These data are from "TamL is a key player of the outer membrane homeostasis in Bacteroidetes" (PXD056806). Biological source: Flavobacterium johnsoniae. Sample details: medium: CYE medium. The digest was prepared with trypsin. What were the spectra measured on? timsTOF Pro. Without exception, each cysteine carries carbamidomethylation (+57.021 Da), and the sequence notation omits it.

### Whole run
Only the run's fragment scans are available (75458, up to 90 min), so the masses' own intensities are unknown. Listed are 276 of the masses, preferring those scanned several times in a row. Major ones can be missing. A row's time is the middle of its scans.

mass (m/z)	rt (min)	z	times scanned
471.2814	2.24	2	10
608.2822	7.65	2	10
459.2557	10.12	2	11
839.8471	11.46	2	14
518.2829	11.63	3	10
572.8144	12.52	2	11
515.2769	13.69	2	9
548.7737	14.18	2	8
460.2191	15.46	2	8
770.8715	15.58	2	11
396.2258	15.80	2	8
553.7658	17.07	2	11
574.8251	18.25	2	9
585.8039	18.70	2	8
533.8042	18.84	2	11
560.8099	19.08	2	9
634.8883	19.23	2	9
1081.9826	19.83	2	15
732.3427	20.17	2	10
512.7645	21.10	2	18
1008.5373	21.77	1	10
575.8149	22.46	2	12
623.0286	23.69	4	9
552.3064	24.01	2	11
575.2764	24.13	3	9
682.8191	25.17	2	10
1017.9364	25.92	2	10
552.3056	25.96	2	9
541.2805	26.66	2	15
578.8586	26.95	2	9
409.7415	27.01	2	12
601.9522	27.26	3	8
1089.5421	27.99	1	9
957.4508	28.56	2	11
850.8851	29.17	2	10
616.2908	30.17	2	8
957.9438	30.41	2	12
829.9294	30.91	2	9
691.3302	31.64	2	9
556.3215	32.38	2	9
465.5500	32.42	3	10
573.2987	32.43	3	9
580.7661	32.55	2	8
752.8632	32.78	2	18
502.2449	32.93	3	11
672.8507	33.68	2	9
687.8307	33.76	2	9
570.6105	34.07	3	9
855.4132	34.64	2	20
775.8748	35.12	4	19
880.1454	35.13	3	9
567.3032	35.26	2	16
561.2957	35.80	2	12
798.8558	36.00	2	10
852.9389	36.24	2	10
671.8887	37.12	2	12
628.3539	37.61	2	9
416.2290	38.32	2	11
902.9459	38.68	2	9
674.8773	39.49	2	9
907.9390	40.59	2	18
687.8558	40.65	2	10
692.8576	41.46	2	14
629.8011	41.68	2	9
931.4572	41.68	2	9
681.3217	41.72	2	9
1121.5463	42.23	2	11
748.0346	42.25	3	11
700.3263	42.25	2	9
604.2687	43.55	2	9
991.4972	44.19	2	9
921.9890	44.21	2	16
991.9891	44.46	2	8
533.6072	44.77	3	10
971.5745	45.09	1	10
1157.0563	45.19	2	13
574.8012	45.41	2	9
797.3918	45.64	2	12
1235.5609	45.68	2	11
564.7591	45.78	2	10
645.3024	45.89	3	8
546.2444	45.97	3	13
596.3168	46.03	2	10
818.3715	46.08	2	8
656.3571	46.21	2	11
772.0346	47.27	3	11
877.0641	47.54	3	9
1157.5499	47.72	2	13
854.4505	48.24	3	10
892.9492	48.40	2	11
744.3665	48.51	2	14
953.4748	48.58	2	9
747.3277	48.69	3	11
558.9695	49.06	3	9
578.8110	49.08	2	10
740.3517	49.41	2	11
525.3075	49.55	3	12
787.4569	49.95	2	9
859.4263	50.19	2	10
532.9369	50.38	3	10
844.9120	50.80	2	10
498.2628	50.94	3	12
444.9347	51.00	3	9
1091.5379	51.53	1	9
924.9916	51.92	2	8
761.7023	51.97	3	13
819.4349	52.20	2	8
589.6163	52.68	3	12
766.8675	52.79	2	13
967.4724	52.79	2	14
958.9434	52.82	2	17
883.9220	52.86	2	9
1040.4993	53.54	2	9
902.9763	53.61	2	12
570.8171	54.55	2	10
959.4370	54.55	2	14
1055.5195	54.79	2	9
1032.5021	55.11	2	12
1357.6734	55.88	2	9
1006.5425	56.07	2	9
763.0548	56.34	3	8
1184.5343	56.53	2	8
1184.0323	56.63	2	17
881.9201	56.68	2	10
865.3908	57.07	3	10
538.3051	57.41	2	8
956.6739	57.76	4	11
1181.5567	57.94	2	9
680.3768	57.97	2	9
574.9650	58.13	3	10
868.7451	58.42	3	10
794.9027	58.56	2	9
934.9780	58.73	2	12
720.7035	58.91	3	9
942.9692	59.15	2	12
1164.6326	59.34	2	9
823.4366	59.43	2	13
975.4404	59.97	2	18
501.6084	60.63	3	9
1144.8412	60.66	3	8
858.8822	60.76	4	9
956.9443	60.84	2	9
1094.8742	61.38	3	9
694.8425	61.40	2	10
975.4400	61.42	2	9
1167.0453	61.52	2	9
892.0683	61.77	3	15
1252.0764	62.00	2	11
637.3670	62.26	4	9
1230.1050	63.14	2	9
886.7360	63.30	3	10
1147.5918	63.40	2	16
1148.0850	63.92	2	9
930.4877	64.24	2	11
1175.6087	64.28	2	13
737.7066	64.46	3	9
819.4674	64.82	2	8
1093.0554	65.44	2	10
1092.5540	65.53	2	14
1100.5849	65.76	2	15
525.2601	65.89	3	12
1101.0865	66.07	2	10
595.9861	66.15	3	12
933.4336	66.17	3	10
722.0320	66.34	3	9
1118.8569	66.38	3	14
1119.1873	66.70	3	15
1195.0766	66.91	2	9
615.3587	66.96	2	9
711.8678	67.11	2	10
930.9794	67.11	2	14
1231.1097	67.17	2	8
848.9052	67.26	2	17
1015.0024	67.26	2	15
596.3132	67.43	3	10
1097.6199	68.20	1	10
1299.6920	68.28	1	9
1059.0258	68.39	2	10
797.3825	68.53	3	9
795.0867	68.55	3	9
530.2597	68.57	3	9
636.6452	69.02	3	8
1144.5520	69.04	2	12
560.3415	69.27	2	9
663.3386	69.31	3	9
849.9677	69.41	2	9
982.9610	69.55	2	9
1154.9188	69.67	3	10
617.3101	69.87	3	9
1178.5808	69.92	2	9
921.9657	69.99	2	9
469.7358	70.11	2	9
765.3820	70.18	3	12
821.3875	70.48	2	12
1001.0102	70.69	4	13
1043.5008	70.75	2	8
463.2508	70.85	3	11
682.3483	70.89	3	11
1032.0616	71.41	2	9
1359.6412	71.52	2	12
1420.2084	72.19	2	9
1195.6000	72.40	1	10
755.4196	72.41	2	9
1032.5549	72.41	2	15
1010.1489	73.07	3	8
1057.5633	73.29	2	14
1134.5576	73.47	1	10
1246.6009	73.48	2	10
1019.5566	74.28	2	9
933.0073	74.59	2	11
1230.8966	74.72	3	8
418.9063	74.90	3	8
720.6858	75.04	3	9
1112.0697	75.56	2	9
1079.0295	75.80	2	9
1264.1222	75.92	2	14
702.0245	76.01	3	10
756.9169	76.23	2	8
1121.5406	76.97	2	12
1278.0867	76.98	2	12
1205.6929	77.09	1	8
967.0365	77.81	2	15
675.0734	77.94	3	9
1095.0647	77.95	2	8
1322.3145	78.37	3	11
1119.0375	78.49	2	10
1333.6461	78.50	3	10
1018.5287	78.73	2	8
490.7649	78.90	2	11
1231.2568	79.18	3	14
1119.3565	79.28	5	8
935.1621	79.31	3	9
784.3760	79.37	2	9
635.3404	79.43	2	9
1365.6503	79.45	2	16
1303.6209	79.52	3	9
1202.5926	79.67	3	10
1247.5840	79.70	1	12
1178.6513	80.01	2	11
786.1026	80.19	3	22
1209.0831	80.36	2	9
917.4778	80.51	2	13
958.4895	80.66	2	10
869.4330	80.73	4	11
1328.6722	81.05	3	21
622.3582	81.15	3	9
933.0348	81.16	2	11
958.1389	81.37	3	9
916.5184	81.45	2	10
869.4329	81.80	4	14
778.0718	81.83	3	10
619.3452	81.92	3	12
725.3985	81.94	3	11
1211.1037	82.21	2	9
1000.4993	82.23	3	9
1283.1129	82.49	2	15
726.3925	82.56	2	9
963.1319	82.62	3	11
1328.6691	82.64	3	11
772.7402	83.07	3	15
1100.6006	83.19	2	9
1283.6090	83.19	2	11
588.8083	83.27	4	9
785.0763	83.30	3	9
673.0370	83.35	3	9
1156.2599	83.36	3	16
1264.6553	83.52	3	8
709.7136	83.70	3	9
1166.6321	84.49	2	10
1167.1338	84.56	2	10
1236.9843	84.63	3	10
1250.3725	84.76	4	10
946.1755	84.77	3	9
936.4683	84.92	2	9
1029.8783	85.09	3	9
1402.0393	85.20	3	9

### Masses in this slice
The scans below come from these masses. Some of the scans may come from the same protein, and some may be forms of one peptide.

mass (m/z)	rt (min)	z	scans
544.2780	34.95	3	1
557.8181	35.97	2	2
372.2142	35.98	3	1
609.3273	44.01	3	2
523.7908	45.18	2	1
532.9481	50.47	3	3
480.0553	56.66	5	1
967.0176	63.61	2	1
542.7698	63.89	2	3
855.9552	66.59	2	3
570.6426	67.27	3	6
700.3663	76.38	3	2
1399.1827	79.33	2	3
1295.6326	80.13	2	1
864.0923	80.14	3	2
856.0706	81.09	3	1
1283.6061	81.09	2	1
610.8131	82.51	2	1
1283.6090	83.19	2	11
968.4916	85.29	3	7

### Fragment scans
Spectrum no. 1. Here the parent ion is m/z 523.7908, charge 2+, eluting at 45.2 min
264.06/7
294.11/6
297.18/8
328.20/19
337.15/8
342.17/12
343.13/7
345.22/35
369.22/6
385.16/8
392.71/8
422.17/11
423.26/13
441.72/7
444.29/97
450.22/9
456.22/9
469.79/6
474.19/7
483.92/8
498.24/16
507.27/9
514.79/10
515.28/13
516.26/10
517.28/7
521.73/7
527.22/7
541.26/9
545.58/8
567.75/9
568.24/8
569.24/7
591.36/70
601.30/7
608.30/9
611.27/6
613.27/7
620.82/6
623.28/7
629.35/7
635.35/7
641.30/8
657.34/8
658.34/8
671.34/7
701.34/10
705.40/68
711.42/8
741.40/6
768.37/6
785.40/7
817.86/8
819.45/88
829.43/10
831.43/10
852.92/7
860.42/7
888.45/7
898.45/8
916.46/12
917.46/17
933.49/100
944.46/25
First choice: LNNNFVGLR, probability 99%
Source protein: Transporter (SAMN05444388_102590, A0A1M5JLB0)
Identified fragments:
328.20	y_3-NH3
342.17	b_3
343.13	NNN internal
345.22	y_3
444.29	y_4
456.22	b_4
514.79	precursor-H2O++
515.28	precursor-NH3++
591.36	y_5
705.40	y_6
819.45	y_7
916.46	y_8-NH3
933.49	y_8

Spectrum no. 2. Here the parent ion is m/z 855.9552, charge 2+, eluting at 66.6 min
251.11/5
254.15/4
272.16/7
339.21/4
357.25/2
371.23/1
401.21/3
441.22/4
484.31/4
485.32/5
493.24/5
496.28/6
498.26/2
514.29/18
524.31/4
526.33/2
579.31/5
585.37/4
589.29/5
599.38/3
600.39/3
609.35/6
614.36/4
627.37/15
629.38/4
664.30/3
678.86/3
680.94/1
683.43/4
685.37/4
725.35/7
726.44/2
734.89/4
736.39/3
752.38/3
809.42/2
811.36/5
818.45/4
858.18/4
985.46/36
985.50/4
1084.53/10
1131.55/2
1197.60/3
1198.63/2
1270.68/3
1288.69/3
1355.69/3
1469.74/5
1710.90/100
First choice: IQ[Deamidated]ISALVPYHFHER, probability 95%
Source protein: Transporter (SAMN05444388_102590, A0A1M5JLB0)
Identified fragments:
254.15	ISA-H2O internal
272.16	ISA internal
371.23	SALV internal
441.22	y_3
493.24	y_7++
496.28	b_5-H2O
514.29	b_5
599.38	a_6
609.35	b_6-H2O
627.37	b_6
725.35	y_5
726.44	b_7
734.89	y_12++
811.36	PYHFHE internal
985.46	y_7
1084.53	y_8
1197.60	y_9
1270.68	b_11
1355.69	y_11
1710.90	precursor

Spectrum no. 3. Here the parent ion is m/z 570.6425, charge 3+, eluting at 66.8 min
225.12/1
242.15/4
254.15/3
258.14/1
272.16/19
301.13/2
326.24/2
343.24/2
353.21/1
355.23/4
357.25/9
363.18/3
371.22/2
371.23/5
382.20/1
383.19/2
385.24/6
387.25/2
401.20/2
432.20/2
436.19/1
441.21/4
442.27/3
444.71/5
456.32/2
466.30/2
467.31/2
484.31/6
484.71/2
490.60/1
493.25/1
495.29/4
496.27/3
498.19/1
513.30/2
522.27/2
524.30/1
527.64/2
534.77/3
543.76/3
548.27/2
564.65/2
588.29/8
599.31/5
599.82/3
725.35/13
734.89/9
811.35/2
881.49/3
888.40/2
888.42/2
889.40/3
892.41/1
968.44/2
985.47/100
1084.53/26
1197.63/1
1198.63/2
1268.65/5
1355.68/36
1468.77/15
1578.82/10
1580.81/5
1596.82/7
Against scan 2, this peptide measures about 0.99 Da lighter. Shared peaks include scan 2's y_3, y_5, y_7, y_8, y_11 and y_12++. Shifted by that mass: that scan's b_5 to 513.30.
First choice: IQISALVPYHFHER, probability 99%
Source protein: Transporter (SAMN05444388_102590, A0A1M5JLB0)
Identified fragments:
225.12	b_2-NH3
242.15	b_2
272.16	ISA internal
301.13	YH internal
355.23	b_3
363.18	y_5++
371.23	SALV internal
385.24	ISAL internal
436.19	y_6-NH3++
441.21	y_3
442.27	b_4
444.71	y_6++
495.29	b_5-H2O
496.27	b_5-NH3
513.30	b_5
564.65	precursor-H2O+++
588.29	y_4
599.31	y_9++
725.35	y_5
734.89	y_12++
811.35	PYHFHE internal
888.40	y_6
968.44	y_7-NH3
985.47	y_7
1084.53	y_8
1197.63	y_9
1198.63	y_9 isotope
1268.65	y_10
1355.68	y_11
1468.77	y_12
1578.82	y_13-H2O
1596.82	y_13

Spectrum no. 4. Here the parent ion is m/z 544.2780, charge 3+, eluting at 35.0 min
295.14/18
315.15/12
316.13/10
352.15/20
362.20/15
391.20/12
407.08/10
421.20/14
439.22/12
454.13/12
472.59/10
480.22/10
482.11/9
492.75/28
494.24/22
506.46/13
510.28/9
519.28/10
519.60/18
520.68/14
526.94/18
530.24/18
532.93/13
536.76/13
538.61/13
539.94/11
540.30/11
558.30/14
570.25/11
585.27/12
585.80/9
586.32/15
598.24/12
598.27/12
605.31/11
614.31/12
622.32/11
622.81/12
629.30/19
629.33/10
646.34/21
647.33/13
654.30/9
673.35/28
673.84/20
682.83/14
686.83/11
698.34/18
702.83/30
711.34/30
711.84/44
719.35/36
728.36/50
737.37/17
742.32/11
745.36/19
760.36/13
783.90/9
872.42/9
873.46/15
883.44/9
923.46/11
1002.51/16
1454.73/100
First choice: GTQTQIELNHFSQK, probability 99%
Source protein: Hypothetical lipoprotein (Fjoh_4930, A5FA36)
Identified fragments:
362.20	y_3
492.75	y_8-H2O++
494.24	ELNH internal
538.61	precursor-NH3+++
558.30	y_9++
622.32	y_10++
629.30	y_5-NH3
629.33	b_6
646.34	y_5
728.36	y_12-NH3++
760.36	y_6
873.46	y_7
1002.51	y_8
1454.73	y_12-H2O

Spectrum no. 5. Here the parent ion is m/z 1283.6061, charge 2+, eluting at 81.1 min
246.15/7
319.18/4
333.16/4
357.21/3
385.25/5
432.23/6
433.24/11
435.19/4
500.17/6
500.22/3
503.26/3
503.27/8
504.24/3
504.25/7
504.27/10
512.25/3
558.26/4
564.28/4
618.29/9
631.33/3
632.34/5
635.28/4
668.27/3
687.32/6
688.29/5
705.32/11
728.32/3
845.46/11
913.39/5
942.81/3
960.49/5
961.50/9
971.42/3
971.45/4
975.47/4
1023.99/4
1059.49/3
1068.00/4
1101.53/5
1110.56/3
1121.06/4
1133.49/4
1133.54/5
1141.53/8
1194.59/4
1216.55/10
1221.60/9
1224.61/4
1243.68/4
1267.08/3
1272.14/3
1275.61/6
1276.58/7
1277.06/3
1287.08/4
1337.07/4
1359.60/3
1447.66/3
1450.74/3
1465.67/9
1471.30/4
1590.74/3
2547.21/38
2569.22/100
First choice: DGIFANSPWIDENFN[Deamidated]TIQAWAR, probability 95%
Source protein: Transporter (SAMN05444388_102590, A0A1M5JLB0)
Identified fragments:
432.23	y_3
503.27	y_4
504.25	b_5
512.25	PWID internal
618.29	b_6
631.33	y_5
687.32	b_7-H2O
688.29	b_7-NH3
705.32	b_7
845.46	y_7
960.49	y_8
971.42	b_9-NH3
1101.53	b_10
1216.55	b_11
1221.60	y_10
1447.66	y_12-H2O
1465.67	y_12

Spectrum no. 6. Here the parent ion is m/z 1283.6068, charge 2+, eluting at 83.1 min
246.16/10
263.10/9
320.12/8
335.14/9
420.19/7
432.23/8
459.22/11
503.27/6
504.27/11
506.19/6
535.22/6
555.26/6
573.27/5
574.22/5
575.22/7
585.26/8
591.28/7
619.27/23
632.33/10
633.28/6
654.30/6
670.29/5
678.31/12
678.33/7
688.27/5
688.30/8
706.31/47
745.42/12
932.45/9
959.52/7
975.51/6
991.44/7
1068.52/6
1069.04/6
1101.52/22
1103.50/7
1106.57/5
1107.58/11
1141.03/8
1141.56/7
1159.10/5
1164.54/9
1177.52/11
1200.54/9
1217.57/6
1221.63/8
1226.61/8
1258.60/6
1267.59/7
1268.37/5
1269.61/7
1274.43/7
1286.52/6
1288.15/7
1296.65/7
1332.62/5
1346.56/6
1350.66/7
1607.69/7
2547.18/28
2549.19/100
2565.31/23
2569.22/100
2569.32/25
First choice: DGIFAN[Deamidated]SPWIDENFNTIQAWAR, probability 75%
Source protein: Transporter (SAMN05444388_102590, A0A1M5JLB0), if the peptide is right
Identified fragments:
246.16	y_2
503.27	y_4
619.27	b_6
678.31	a_7
688.30	b_7-H2O
706.31	b_7
959.52	y_8
1106.57	y_9
1141.03	y_19++
1200.54	b_11-NH3
1217.57	b_11
1332.62	y_11-NH3
1607.69	b_14

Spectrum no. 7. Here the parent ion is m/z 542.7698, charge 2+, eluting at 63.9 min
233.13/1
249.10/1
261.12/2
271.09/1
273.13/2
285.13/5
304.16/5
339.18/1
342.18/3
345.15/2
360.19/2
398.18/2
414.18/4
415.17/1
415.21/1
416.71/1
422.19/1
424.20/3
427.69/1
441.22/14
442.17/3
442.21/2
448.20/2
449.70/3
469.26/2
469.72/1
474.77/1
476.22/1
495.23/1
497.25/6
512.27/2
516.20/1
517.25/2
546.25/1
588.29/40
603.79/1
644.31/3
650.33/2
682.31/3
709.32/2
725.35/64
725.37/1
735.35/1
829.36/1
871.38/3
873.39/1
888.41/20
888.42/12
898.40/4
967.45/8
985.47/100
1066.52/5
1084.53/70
Against scan 3, the neutral mass is about 625.38 Da lighter. Shared peaks include that scan's y_3, y_4, y_5, y_6 and y_7.
First choice: VPYHFHER, probability 99%
Source protein: Transporter (SAMN05444388_102590, A0A1M5JLB0)
Identified fragments:
233.13	PY-CO internal
261.12	PY internal
285.13	HF internal
304.16	y_2
342.18	b_3-H2O
360.19	b_3
414.18	FHE internal
422.19	HFH internal
441.22	y_3
448.20	YHF internal
469.26	a_4
497.25	b_4
588.29	y_4
644.31	b_5
725.35	y_5
871.38	y_6-NH3
888.41	y_6
967.45	y_7-H2O
985.47	y_7
1084.53	precursor

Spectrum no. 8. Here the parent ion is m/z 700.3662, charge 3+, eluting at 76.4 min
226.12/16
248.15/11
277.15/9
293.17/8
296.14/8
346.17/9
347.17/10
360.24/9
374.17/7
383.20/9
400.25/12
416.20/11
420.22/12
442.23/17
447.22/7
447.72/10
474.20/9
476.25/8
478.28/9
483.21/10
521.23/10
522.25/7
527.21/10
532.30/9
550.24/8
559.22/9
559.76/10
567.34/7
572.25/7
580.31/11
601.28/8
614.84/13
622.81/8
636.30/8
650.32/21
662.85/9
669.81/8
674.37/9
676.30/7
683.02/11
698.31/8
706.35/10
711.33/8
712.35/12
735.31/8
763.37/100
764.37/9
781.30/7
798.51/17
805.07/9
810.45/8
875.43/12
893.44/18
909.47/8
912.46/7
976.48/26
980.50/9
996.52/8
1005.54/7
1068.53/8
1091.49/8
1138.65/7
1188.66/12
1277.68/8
First choice: EVYFATISIVNVGGPQNYK, probability 90%
Source protein: DUF3221 domain-containing protein (SAMN05444388_11147, A0A1M5TA85)
Identified fragments:
374.17	b_3-H2O
521.23	b_4-H2O
706.35	y_6
711.33	b_6
763.37	y_7
893.44	b_8-H2O
976.48	y_9
1188.66	y_11

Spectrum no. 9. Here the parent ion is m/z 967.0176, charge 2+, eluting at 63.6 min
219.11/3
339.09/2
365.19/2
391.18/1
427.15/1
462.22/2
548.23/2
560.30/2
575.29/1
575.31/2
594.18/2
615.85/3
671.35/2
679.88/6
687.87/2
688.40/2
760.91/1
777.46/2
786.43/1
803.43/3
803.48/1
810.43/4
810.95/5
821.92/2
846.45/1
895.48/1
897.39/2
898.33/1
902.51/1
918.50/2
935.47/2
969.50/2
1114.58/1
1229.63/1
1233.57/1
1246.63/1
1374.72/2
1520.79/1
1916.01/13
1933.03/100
First choice: EAIVFKDNNTLLIADEK, probability 90%
Source protein: Hypothetical lipoprotein (Fjoh_4930, A5FA36)
Identified fragments:
391.18	y_3
462.22	y_4
560.30	b_5
575.31	y_5
671.35	b_12-NH3++
679.88	b_12++
688.40	b_6
760.91	y_13++
803.43	b_7
810.43	y_14++
902.51	y_8
1520.79	y_13
1933.03	precursor

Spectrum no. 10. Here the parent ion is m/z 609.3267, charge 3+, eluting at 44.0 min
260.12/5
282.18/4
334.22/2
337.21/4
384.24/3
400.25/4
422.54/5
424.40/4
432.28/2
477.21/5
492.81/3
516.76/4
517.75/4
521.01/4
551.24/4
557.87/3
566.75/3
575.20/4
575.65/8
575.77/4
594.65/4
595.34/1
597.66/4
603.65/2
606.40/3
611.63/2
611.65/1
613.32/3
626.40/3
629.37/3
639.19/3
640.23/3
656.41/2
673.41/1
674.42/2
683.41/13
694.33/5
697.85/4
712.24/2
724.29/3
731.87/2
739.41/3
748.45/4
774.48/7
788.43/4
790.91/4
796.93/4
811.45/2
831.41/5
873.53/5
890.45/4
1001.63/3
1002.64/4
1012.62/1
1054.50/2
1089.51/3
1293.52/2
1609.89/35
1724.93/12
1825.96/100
First choice: TDDENHIKVTQIVSVK, probability 99%
Source protein: DUF3221 domain-containing protein (SAMN05444388_11147, A0A1M5TA85)
Identified fragments:
337.21	y_6++
432.28	y_4
477.21	b_8++
492.81	y_9-NH3++
517.75	b_9-H2O++
557.87	y_10++
575.20	b_5
603.65	precursor-NH3+++
626.40	y_11++
656.41	y_6-NH3
673.41	y_6
683.41	y_12++
697.85	b_12++
712.24	b_6
739.41	y_13-NH3++
774.48	y_7
790.91	b_14++
796.93	y_14-NH3++
831.41	b_15-H2O++
873.53	y_8
1001.63	y_9
1002.64	y_9 isotope
1609.89	y_14
1724.93	y_15
1825.96	precursor

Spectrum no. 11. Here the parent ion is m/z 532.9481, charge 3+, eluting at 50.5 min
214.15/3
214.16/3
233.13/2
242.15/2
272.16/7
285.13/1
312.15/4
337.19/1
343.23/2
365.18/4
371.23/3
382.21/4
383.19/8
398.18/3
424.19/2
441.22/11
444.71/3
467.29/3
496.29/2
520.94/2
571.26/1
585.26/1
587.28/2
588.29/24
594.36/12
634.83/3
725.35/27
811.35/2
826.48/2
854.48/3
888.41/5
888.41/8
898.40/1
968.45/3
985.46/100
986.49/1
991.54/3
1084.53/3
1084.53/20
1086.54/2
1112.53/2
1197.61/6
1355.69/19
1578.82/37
Relative to scan 3, this peptide measures about 113.08 Da lighter. The peaks in common include that scan's y_4, y_5, y_6, y_6++, y_7, y_8, y_9 and y_11. Moved by the same mass: scan 3's b_3 to 242.15 (b_2 here).
First choice: QISALVPYHFHER, probability 99%
Source protein: Transporter (SAMN05444388_102590, A0A1M5JLB0)
Identified fragments:
214.16	a_2
242.15	b_2
272.16	ISA internal
285.13	HF internal
312.15	b_3-NH3
371.23	SALV internal
382.21	b_4-H2O
383.19	b_4-NH3
398.18	PYH internal
424.19	y_3-NH3
441.22	y_3
444.71	y_6++
571.26	y_4-NH3
588.29	y_4
594.36	b_6-H2O
634.83	y_10++
725.35	y_5
811.35	PYHFHE internal
854.48	b_8-H2O
888.41	y_6
985.46	y_7
991.54	b_9-H2O
1084.53	y_8
1197.61	y_9
1355.69	y_11

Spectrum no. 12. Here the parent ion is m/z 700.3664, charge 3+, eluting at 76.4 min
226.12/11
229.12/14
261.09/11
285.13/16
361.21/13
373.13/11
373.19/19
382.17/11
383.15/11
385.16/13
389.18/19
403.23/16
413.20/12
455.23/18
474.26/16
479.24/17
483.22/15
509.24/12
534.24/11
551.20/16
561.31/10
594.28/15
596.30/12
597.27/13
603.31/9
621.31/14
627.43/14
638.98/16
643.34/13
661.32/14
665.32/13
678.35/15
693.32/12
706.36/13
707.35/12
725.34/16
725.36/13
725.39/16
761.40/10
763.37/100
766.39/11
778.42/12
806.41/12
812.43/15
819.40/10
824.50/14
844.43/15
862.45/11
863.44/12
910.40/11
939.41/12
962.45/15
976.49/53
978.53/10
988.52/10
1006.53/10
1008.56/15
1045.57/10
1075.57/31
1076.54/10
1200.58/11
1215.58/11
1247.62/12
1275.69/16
Same precursor as scan 8 and at about the same time. The peaks in common include scan 8's y_6, y_7 and y_9.
First choice: EVYFATISIVNVGGPQNYK, probability 90%
Source protein: DUF3221 domain-containing protein (SAMN05444388_11147, A0A1M5TA85)
Identified fragments:
229.12	b_2
483.22	YFAT internal
693.32	b_6-H2O
706.36	y_6
763.37	y_7
806.41	b_7-H2O
862.45	y_8
976.49	y_9
1006.53	b_9-H2O
1075.57	y_10
1275.69	y_12

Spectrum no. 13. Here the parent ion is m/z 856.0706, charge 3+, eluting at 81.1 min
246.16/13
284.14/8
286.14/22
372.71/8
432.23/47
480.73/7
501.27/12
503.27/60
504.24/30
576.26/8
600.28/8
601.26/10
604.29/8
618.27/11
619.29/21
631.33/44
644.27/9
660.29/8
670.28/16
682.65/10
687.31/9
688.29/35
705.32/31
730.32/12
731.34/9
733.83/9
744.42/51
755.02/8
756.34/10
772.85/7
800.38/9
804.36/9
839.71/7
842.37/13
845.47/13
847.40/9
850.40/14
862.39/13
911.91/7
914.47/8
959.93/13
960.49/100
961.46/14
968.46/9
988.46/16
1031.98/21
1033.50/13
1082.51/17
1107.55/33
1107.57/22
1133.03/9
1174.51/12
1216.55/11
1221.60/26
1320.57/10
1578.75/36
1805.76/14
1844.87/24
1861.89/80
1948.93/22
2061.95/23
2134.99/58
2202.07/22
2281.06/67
Same neutral mass as scan 5, in a different charge state and at about the same time. Shared peaks include scan 5's b_7, b_11, y_3, y_4, y_5, y_7, y_8 and y_10.
First choice: DGIFANSPWIDENFN[Deamidated]TIQAWAR, probability 99%
Source protein: Transporter (SAMN05444388_102590, A0A1M5JLB0)
Identified fragments:
246.16	y_2
284.14	PW internal
286.14	b_3
372.71	y_6++
432.23	y_3
503.27	y_4
504.24	b_5
600.28	b_6-H2O
601.26	b_6-NH3
631.33	y_5
687.31	b_7-H2O
688.29	b_7-NH3
705.32	b_7
744.42	y_6
845.47	y_7
850.40	precursor-NH3+++
960.49	y_8
988.46	b_9
1031.98	y_17++
1107.55	y_9
1216.55	b_11
1221.60	y_10
1578.75	y_13
1805.76	b_16-NH3
1844.87	y_15-NH3
1861.89	y_15
1948.93	y_16
2134.99	b_19
2281.06	y_19

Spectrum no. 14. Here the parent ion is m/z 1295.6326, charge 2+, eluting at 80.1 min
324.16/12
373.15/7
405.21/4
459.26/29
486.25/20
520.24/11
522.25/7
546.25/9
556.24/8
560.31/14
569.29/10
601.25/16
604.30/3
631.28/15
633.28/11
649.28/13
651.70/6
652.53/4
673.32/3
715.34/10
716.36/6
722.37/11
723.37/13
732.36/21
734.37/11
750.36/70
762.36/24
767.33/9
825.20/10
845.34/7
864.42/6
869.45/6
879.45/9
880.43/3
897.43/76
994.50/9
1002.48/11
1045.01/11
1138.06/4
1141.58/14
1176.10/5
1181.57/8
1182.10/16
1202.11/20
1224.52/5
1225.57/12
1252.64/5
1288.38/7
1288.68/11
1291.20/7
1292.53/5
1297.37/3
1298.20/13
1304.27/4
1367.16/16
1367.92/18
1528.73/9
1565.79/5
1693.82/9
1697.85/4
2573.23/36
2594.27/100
First choice: EVSGITYFPETNIIYTLEDSGNK, probability 99%
Source protein: Hypothetical lipoprotein (Fjoh_4930, A5FA36)
Identified fragments:
405.21	y_4
486.25	b_5
520.24	y_5
569.29	b_6-H2O
631.28	y_6-H2O
649.28	y_6
722.37	a_7
732.36	b_7-H2O
734.37	y_13++
750.36	b_7
762.36	y_7
897.43	b_8
1002.48	y_17++
1138.06	y_20++
1181.57	y_21++
1252.64	y_11
1693.82	y_15

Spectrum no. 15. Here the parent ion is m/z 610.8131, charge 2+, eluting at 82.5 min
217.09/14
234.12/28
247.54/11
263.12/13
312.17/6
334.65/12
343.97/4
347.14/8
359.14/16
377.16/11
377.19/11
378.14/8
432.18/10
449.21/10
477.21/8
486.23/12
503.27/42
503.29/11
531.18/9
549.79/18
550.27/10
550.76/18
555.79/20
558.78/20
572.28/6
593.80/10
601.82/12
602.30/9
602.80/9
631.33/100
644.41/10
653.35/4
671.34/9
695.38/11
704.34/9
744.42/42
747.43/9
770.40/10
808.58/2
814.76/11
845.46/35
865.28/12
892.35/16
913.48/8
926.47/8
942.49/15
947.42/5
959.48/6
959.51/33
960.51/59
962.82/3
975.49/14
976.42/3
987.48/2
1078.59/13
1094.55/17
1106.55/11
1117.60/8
Compared with scan 13, the neutral mass is about 1345.58 Da lighter. Recurring here: scan 13's y_4, y_5, y_6 and y_7.
First choice: NFNTIQAWAR, probability 99%
Source protein: Transporter (SAMN05444388_102590, A0A1M5JLB0)
Identified fragments:
234.12	a_2
359.14	b_3-NH3
477.21	b_4
503.27	y_4
572.28	b_5-H2O
601.82	precursor-H2O++
602.30	precursor-NH3++
602.80	precursor-NH3++ isotope
631.33	y_5
744.42	y_6
845.46	y_7
942.49	y_8-NH3
959.51	y_8

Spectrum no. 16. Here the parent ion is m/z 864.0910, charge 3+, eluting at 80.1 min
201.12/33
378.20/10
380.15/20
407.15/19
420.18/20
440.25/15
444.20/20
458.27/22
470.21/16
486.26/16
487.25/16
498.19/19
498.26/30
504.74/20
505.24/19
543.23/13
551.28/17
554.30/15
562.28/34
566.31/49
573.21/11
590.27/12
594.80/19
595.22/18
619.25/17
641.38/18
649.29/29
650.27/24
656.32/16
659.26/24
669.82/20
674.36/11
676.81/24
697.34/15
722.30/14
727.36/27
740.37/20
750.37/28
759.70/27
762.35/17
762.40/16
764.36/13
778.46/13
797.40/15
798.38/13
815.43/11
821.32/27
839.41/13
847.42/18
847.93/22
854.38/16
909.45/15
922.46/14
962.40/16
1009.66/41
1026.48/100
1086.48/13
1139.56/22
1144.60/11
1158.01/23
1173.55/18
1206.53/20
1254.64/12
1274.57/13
The same neutral mass as scan 14, in a different charge state and at about the same time. Recurring here: scan 14's b_5, b_7, y_6 and y_7.
First choice: EVSGITYFPETNIIYTLEDSGNK, probability 90%
Source protein: Hypothetical lipoprotein (Fjoh_4930, A5FA36)
Identified fragments:
201.12	a_2
486.26	b_5
504.74	y_9-H2O++
649.29	y_6
750.37	b_7
762.35	y_7
847.42	y_15++
847.93	y_15++ isotope
1026.48	y_9
1139.56	y_10

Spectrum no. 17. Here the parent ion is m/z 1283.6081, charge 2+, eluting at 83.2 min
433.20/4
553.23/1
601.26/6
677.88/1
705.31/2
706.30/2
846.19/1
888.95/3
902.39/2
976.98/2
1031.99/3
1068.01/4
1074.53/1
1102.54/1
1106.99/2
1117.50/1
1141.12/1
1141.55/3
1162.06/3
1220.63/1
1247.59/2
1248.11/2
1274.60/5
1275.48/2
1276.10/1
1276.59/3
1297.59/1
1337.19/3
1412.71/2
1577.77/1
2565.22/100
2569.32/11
First choice: DGIFAN[Deamidated]SPWIDENFNTIQAWAR, probability 80%
Source protein: Transporter (SAMN05444388_102590, A0A1M5JLB0), if the peptide is right
Identified fragments:
433.20	b_4
601.26	b_6-H2O
706.30	b_7
1031.99	y_17++
1074.53	a_10
1102.54	b_10
1220.63	y_10
1274.60	precursor-H2O++
1577.77	y_13

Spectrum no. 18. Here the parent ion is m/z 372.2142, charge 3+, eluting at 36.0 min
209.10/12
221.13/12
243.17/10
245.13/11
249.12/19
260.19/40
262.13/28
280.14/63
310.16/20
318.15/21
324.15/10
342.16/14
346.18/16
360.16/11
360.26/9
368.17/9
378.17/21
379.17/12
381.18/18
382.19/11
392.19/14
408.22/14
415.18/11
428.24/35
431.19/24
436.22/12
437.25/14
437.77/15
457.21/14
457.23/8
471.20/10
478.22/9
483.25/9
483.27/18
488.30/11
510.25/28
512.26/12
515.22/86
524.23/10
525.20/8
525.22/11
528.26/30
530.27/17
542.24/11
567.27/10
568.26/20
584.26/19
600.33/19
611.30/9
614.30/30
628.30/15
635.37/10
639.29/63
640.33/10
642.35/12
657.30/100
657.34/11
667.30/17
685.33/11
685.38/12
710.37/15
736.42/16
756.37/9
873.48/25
First choice: VAAHTFEVLK, probability 90%
Source protein: Hypothetical lipoprotein (Fjoh_2300, A5FHJ6)
Identified fragments:
243.17	y_2-NH3
260.19	y_2
428.24	y_7-H2O++
437.25	y_7++
488.30	y_4
635.37	y_5
736.42	y_6
756.37	b_7
873.48	y_7

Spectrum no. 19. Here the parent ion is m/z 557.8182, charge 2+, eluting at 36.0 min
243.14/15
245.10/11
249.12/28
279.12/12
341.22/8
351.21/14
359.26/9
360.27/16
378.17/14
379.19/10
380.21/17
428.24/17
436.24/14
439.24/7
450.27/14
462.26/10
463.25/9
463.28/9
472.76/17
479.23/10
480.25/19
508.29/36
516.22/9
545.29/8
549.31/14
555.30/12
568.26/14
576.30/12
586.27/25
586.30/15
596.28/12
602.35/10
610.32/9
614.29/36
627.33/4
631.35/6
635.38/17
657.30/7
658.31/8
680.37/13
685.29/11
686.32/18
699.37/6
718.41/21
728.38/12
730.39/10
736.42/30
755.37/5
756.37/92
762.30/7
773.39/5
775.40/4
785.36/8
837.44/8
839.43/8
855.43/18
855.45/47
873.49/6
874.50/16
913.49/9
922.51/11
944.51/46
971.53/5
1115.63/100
The same neutral mass as scan 18, at another charge and at about the same time. The peaks in common include that scan's b_7, y_5, y_6 and y_7.
First choice: VAAHTFEVLK, probability 99%
Source protein: Hypothetical lipoprotein (Fjoh_2300, A5FHJ6)
Identified fragments:
359.26	y_3
378.17	TFE internal
428.24	y_7-H2O++
472.76	y_8++
480.25	b_5
508.29	y_9++
549.31	precursor-NH3++
627.33	b_6
635.38	y_5
718.41	y_6-H2O
736.42	y_6
756.37	b_7
837.44	b_8-H2O
855.43	b_8
873.49	y_7
944.51	y_8

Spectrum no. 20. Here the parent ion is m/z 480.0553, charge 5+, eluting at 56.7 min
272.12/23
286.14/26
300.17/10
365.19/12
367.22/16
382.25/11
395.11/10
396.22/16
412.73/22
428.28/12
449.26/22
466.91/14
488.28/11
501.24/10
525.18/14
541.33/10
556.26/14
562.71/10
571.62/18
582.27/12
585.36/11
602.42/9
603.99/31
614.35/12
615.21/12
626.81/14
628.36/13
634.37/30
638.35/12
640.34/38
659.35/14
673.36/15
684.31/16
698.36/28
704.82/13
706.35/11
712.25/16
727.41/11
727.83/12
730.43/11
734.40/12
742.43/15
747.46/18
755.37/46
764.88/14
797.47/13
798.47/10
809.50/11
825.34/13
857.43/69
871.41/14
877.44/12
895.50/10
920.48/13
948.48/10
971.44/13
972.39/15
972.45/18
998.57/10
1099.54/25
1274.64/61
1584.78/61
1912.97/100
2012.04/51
First choice: IGDVVSLKGEIWKTDDENHIK, probability 99%
Source protein: DUF3221 domain-containing protein (SAMN05444388_11147, A0A1M5TA85)
Identified fragments:
286.14	b_3
466.91	y_11+++
571.62	y_14+++
640.34	y_5
755.37	y_6
948.48	y_16-NH3++
971.44	y_8
1099.54	y_9
1584.78	y_13
1912.97	y_16
2012.04	y_17

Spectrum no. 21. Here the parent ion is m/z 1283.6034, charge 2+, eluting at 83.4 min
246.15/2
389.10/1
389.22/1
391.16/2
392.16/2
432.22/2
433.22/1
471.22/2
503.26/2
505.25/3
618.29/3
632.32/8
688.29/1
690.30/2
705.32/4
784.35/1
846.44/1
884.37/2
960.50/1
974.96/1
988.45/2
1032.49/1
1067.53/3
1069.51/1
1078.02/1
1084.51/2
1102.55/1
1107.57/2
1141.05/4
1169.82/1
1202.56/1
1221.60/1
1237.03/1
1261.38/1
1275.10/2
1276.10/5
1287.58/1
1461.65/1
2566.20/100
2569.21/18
The same neutral mass as scan 13, in a different charge state, but 2 min later. A modification may sit on another residue here, which would move the fragments between the two sites. Recurring here: that scan's b_7, b_9, y_2, y_4, y_8, y_9 and y_10.
First choice: DGIFANSPWIDENFNTIQ[Deamidated]AWAR, probability 98%
Source protein: Transporter (SAMN05444388_102590, A0A1M5JLB0)
Identified fragments:
246.15	y_2
503.26	y_4
618.29	b_6
632.32	y_5
688.29	b_7-NH3
705.32	b_7
784.35	b_8-H2O
846.44	y_7
960.50	y_8
974.96	y_16++
988.45	b_9
1084.51	b_10-NH3
1107.57	y_9
1141.05	y_19++
1221.60	y_10
1275.10	precursor-NH3++
2566.20	precursor

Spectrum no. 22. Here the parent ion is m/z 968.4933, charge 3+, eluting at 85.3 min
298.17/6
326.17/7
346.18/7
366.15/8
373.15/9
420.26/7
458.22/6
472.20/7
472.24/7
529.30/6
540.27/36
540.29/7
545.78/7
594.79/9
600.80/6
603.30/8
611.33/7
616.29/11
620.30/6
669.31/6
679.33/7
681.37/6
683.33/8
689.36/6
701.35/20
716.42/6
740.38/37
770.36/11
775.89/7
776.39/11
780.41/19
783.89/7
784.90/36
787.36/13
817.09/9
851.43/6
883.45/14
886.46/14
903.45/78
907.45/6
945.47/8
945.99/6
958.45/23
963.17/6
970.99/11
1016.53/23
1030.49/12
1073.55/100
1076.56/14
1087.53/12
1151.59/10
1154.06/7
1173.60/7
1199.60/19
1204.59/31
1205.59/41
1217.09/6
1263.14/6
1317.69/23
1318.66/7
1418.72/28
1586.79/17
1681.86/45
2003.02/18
First choice: ELTAGTQSIEGLGDITIMGLYTVYETK, probability 99%
Source protein: Transporter (SAMN05444388_102590, A0A1M5JLB0)
Identified fragments:
326.17	b_3-H2O
346.18	TIM internal
458.22	QSIE internal
472.24	b_5
540.27	y_4
683.33	b_7-H2O
701.35	b_7
740.38	y_6
770.36	b_8-H2O
883.45	b_9-H2O
903.45	y_7
1016.53	y_8
1073.55	y_9
1087.53	b_11
1204.59	y_10
1205.59	y_10 isotope
1317.69	y_11
1418.72	y_12
1586.79	b_16
1681.86	b_17-H2O
2003.02	y_18

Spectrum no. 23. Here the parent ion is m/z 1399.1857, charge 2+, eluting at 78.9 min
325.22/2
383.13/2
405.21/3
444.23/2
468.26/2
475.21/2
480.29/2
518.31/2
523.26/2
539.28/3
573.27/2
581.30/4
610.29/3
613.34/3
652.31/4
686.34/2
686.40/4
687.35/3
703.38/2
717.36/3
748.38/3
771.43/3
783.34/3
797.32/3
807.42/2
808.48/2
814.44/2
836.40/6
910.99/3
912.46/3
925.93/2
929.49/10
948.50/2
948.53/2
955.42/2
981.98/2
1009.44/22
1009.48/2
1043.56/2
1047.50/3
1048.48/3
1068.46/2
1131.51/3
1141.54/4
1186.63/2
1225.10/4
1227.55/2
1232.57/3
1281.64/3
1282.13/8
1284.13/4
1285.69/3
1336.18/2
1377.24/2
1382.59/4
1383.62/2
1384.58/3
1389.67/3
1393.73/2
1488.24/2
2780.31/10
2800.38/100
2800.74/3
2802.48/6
First choice: FSIGVNAM[Oxidation]LPIKQNLSNGNMEANYR, probability 90%
Source protein: a variant or close relative of Transporter (SAMN05444388_102590, A0A1M5JLB0)
Identified fragments:
405.21	b_4
523.26	y_4
652.31	y_5
783.34	y_6
836.40	b_8
1068.46	y_9
1282.13	y_23++
1382.59	y_12

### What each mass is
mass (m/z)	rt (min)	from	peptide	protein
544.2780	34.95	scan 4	GTQTQIELNHFSQK	Hypothetical lipoprotein (A5FA36)
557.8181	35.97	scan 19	VAAHTFEVLK	Hypothetical lipoprotein (A5FHJ6)
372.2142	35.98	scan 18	VAAHTFEVLK	Hypothetical lipoprotein (A5FHJ6)
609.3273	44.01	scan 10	TDDENHIKVTQIVSVK	DUF3221 domain-containing protein (A0A1M5TA85)
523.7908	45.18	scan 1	LNNNFVGLR	Transporter (A0A1M5JLB0)
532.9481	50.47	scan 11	QISALVPYHFHER	Transporter (A0A1M5JLB0)
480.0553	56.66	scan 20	IGDVVSLKGEIWKTDDENHIK	DUF3221 domain-containing protein (A0A1M5TA85)
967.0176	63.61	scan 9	EAIVFKDNNTLLIADEK	Hypothetical lipoprotein (A5FA36)
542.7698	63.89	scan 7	VPYHFHER	Transporter (A0A1M5JLB0)
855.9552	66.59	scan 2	IQ[Deamidated]ISALVPYHFHER	Transporter (A0A1M5JLB0)
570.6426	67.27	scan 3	IQISALVPYHFHER	Transporter (A0A1M5JLB0)
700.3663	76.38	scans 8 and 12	EVYFATISIVNVGGPQNYK	DUF3221 domain-containing protein (A0A1M5TA85)
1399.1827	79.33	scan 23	FSIGVNAM[Oxidation]LPIKQNLSNGNMEANYR	a variant or close relative of Transporter (A0A1M5JLB0)
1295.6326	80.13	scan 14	EVSGITYFPETNIIYTLEDSGNK	Hypothetical lipoprotein (A5FA36)
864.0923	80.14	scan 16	EVSGITYFPETNIIYTLEDSGNK	Hypothetical lipoprotein (A5FA36)
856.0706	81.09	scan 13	DGIFANSPWIDENFN[Deamidated]TIQAWAR	Transporter (A0A1M5JLB0)
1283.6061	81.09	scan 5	DGIFANSPWIDENFN[Deamidated]TIQAWAR	Transporter (A0A1M5JLB0)
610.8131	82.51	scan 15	NFNTIQAWAR	Transporter (A0A1M5JLB0)
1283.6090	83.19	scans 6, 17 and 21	DGIFANSPWIDENFNTIQ[Deamidated]AWAR	Transporter (A0A1M5JLB0)
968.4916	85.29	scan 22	ELTAGTQSIEGLGDITIMGLYTVYETK	Transporter (A0A1M5JLB0)

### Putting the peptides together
- Scans 1, 2, 3, 5, 7, 11, 13, 15, 21, 22 and 23: 8 peptides of Transporter (SAMN05444388_102590, A0A1M5JLB0) or of its close relatives. Scans 6 and 17 may belong here too.
- Scans 4, 9, 14 and 16: 3 peptides of Hypothetical lipoprotein (Fjoh_4930, A5FA36). These scans cover residues 36-58 and 242-272 of its 286 residues.
- Scans 8, 10, 12 and 20: 3 peptides of DUF3221 domain-containing protein (SAMN05444388_11147, A0A1M5TA85). These scans cover residues 55-73 and 77-105 of its 105 residues.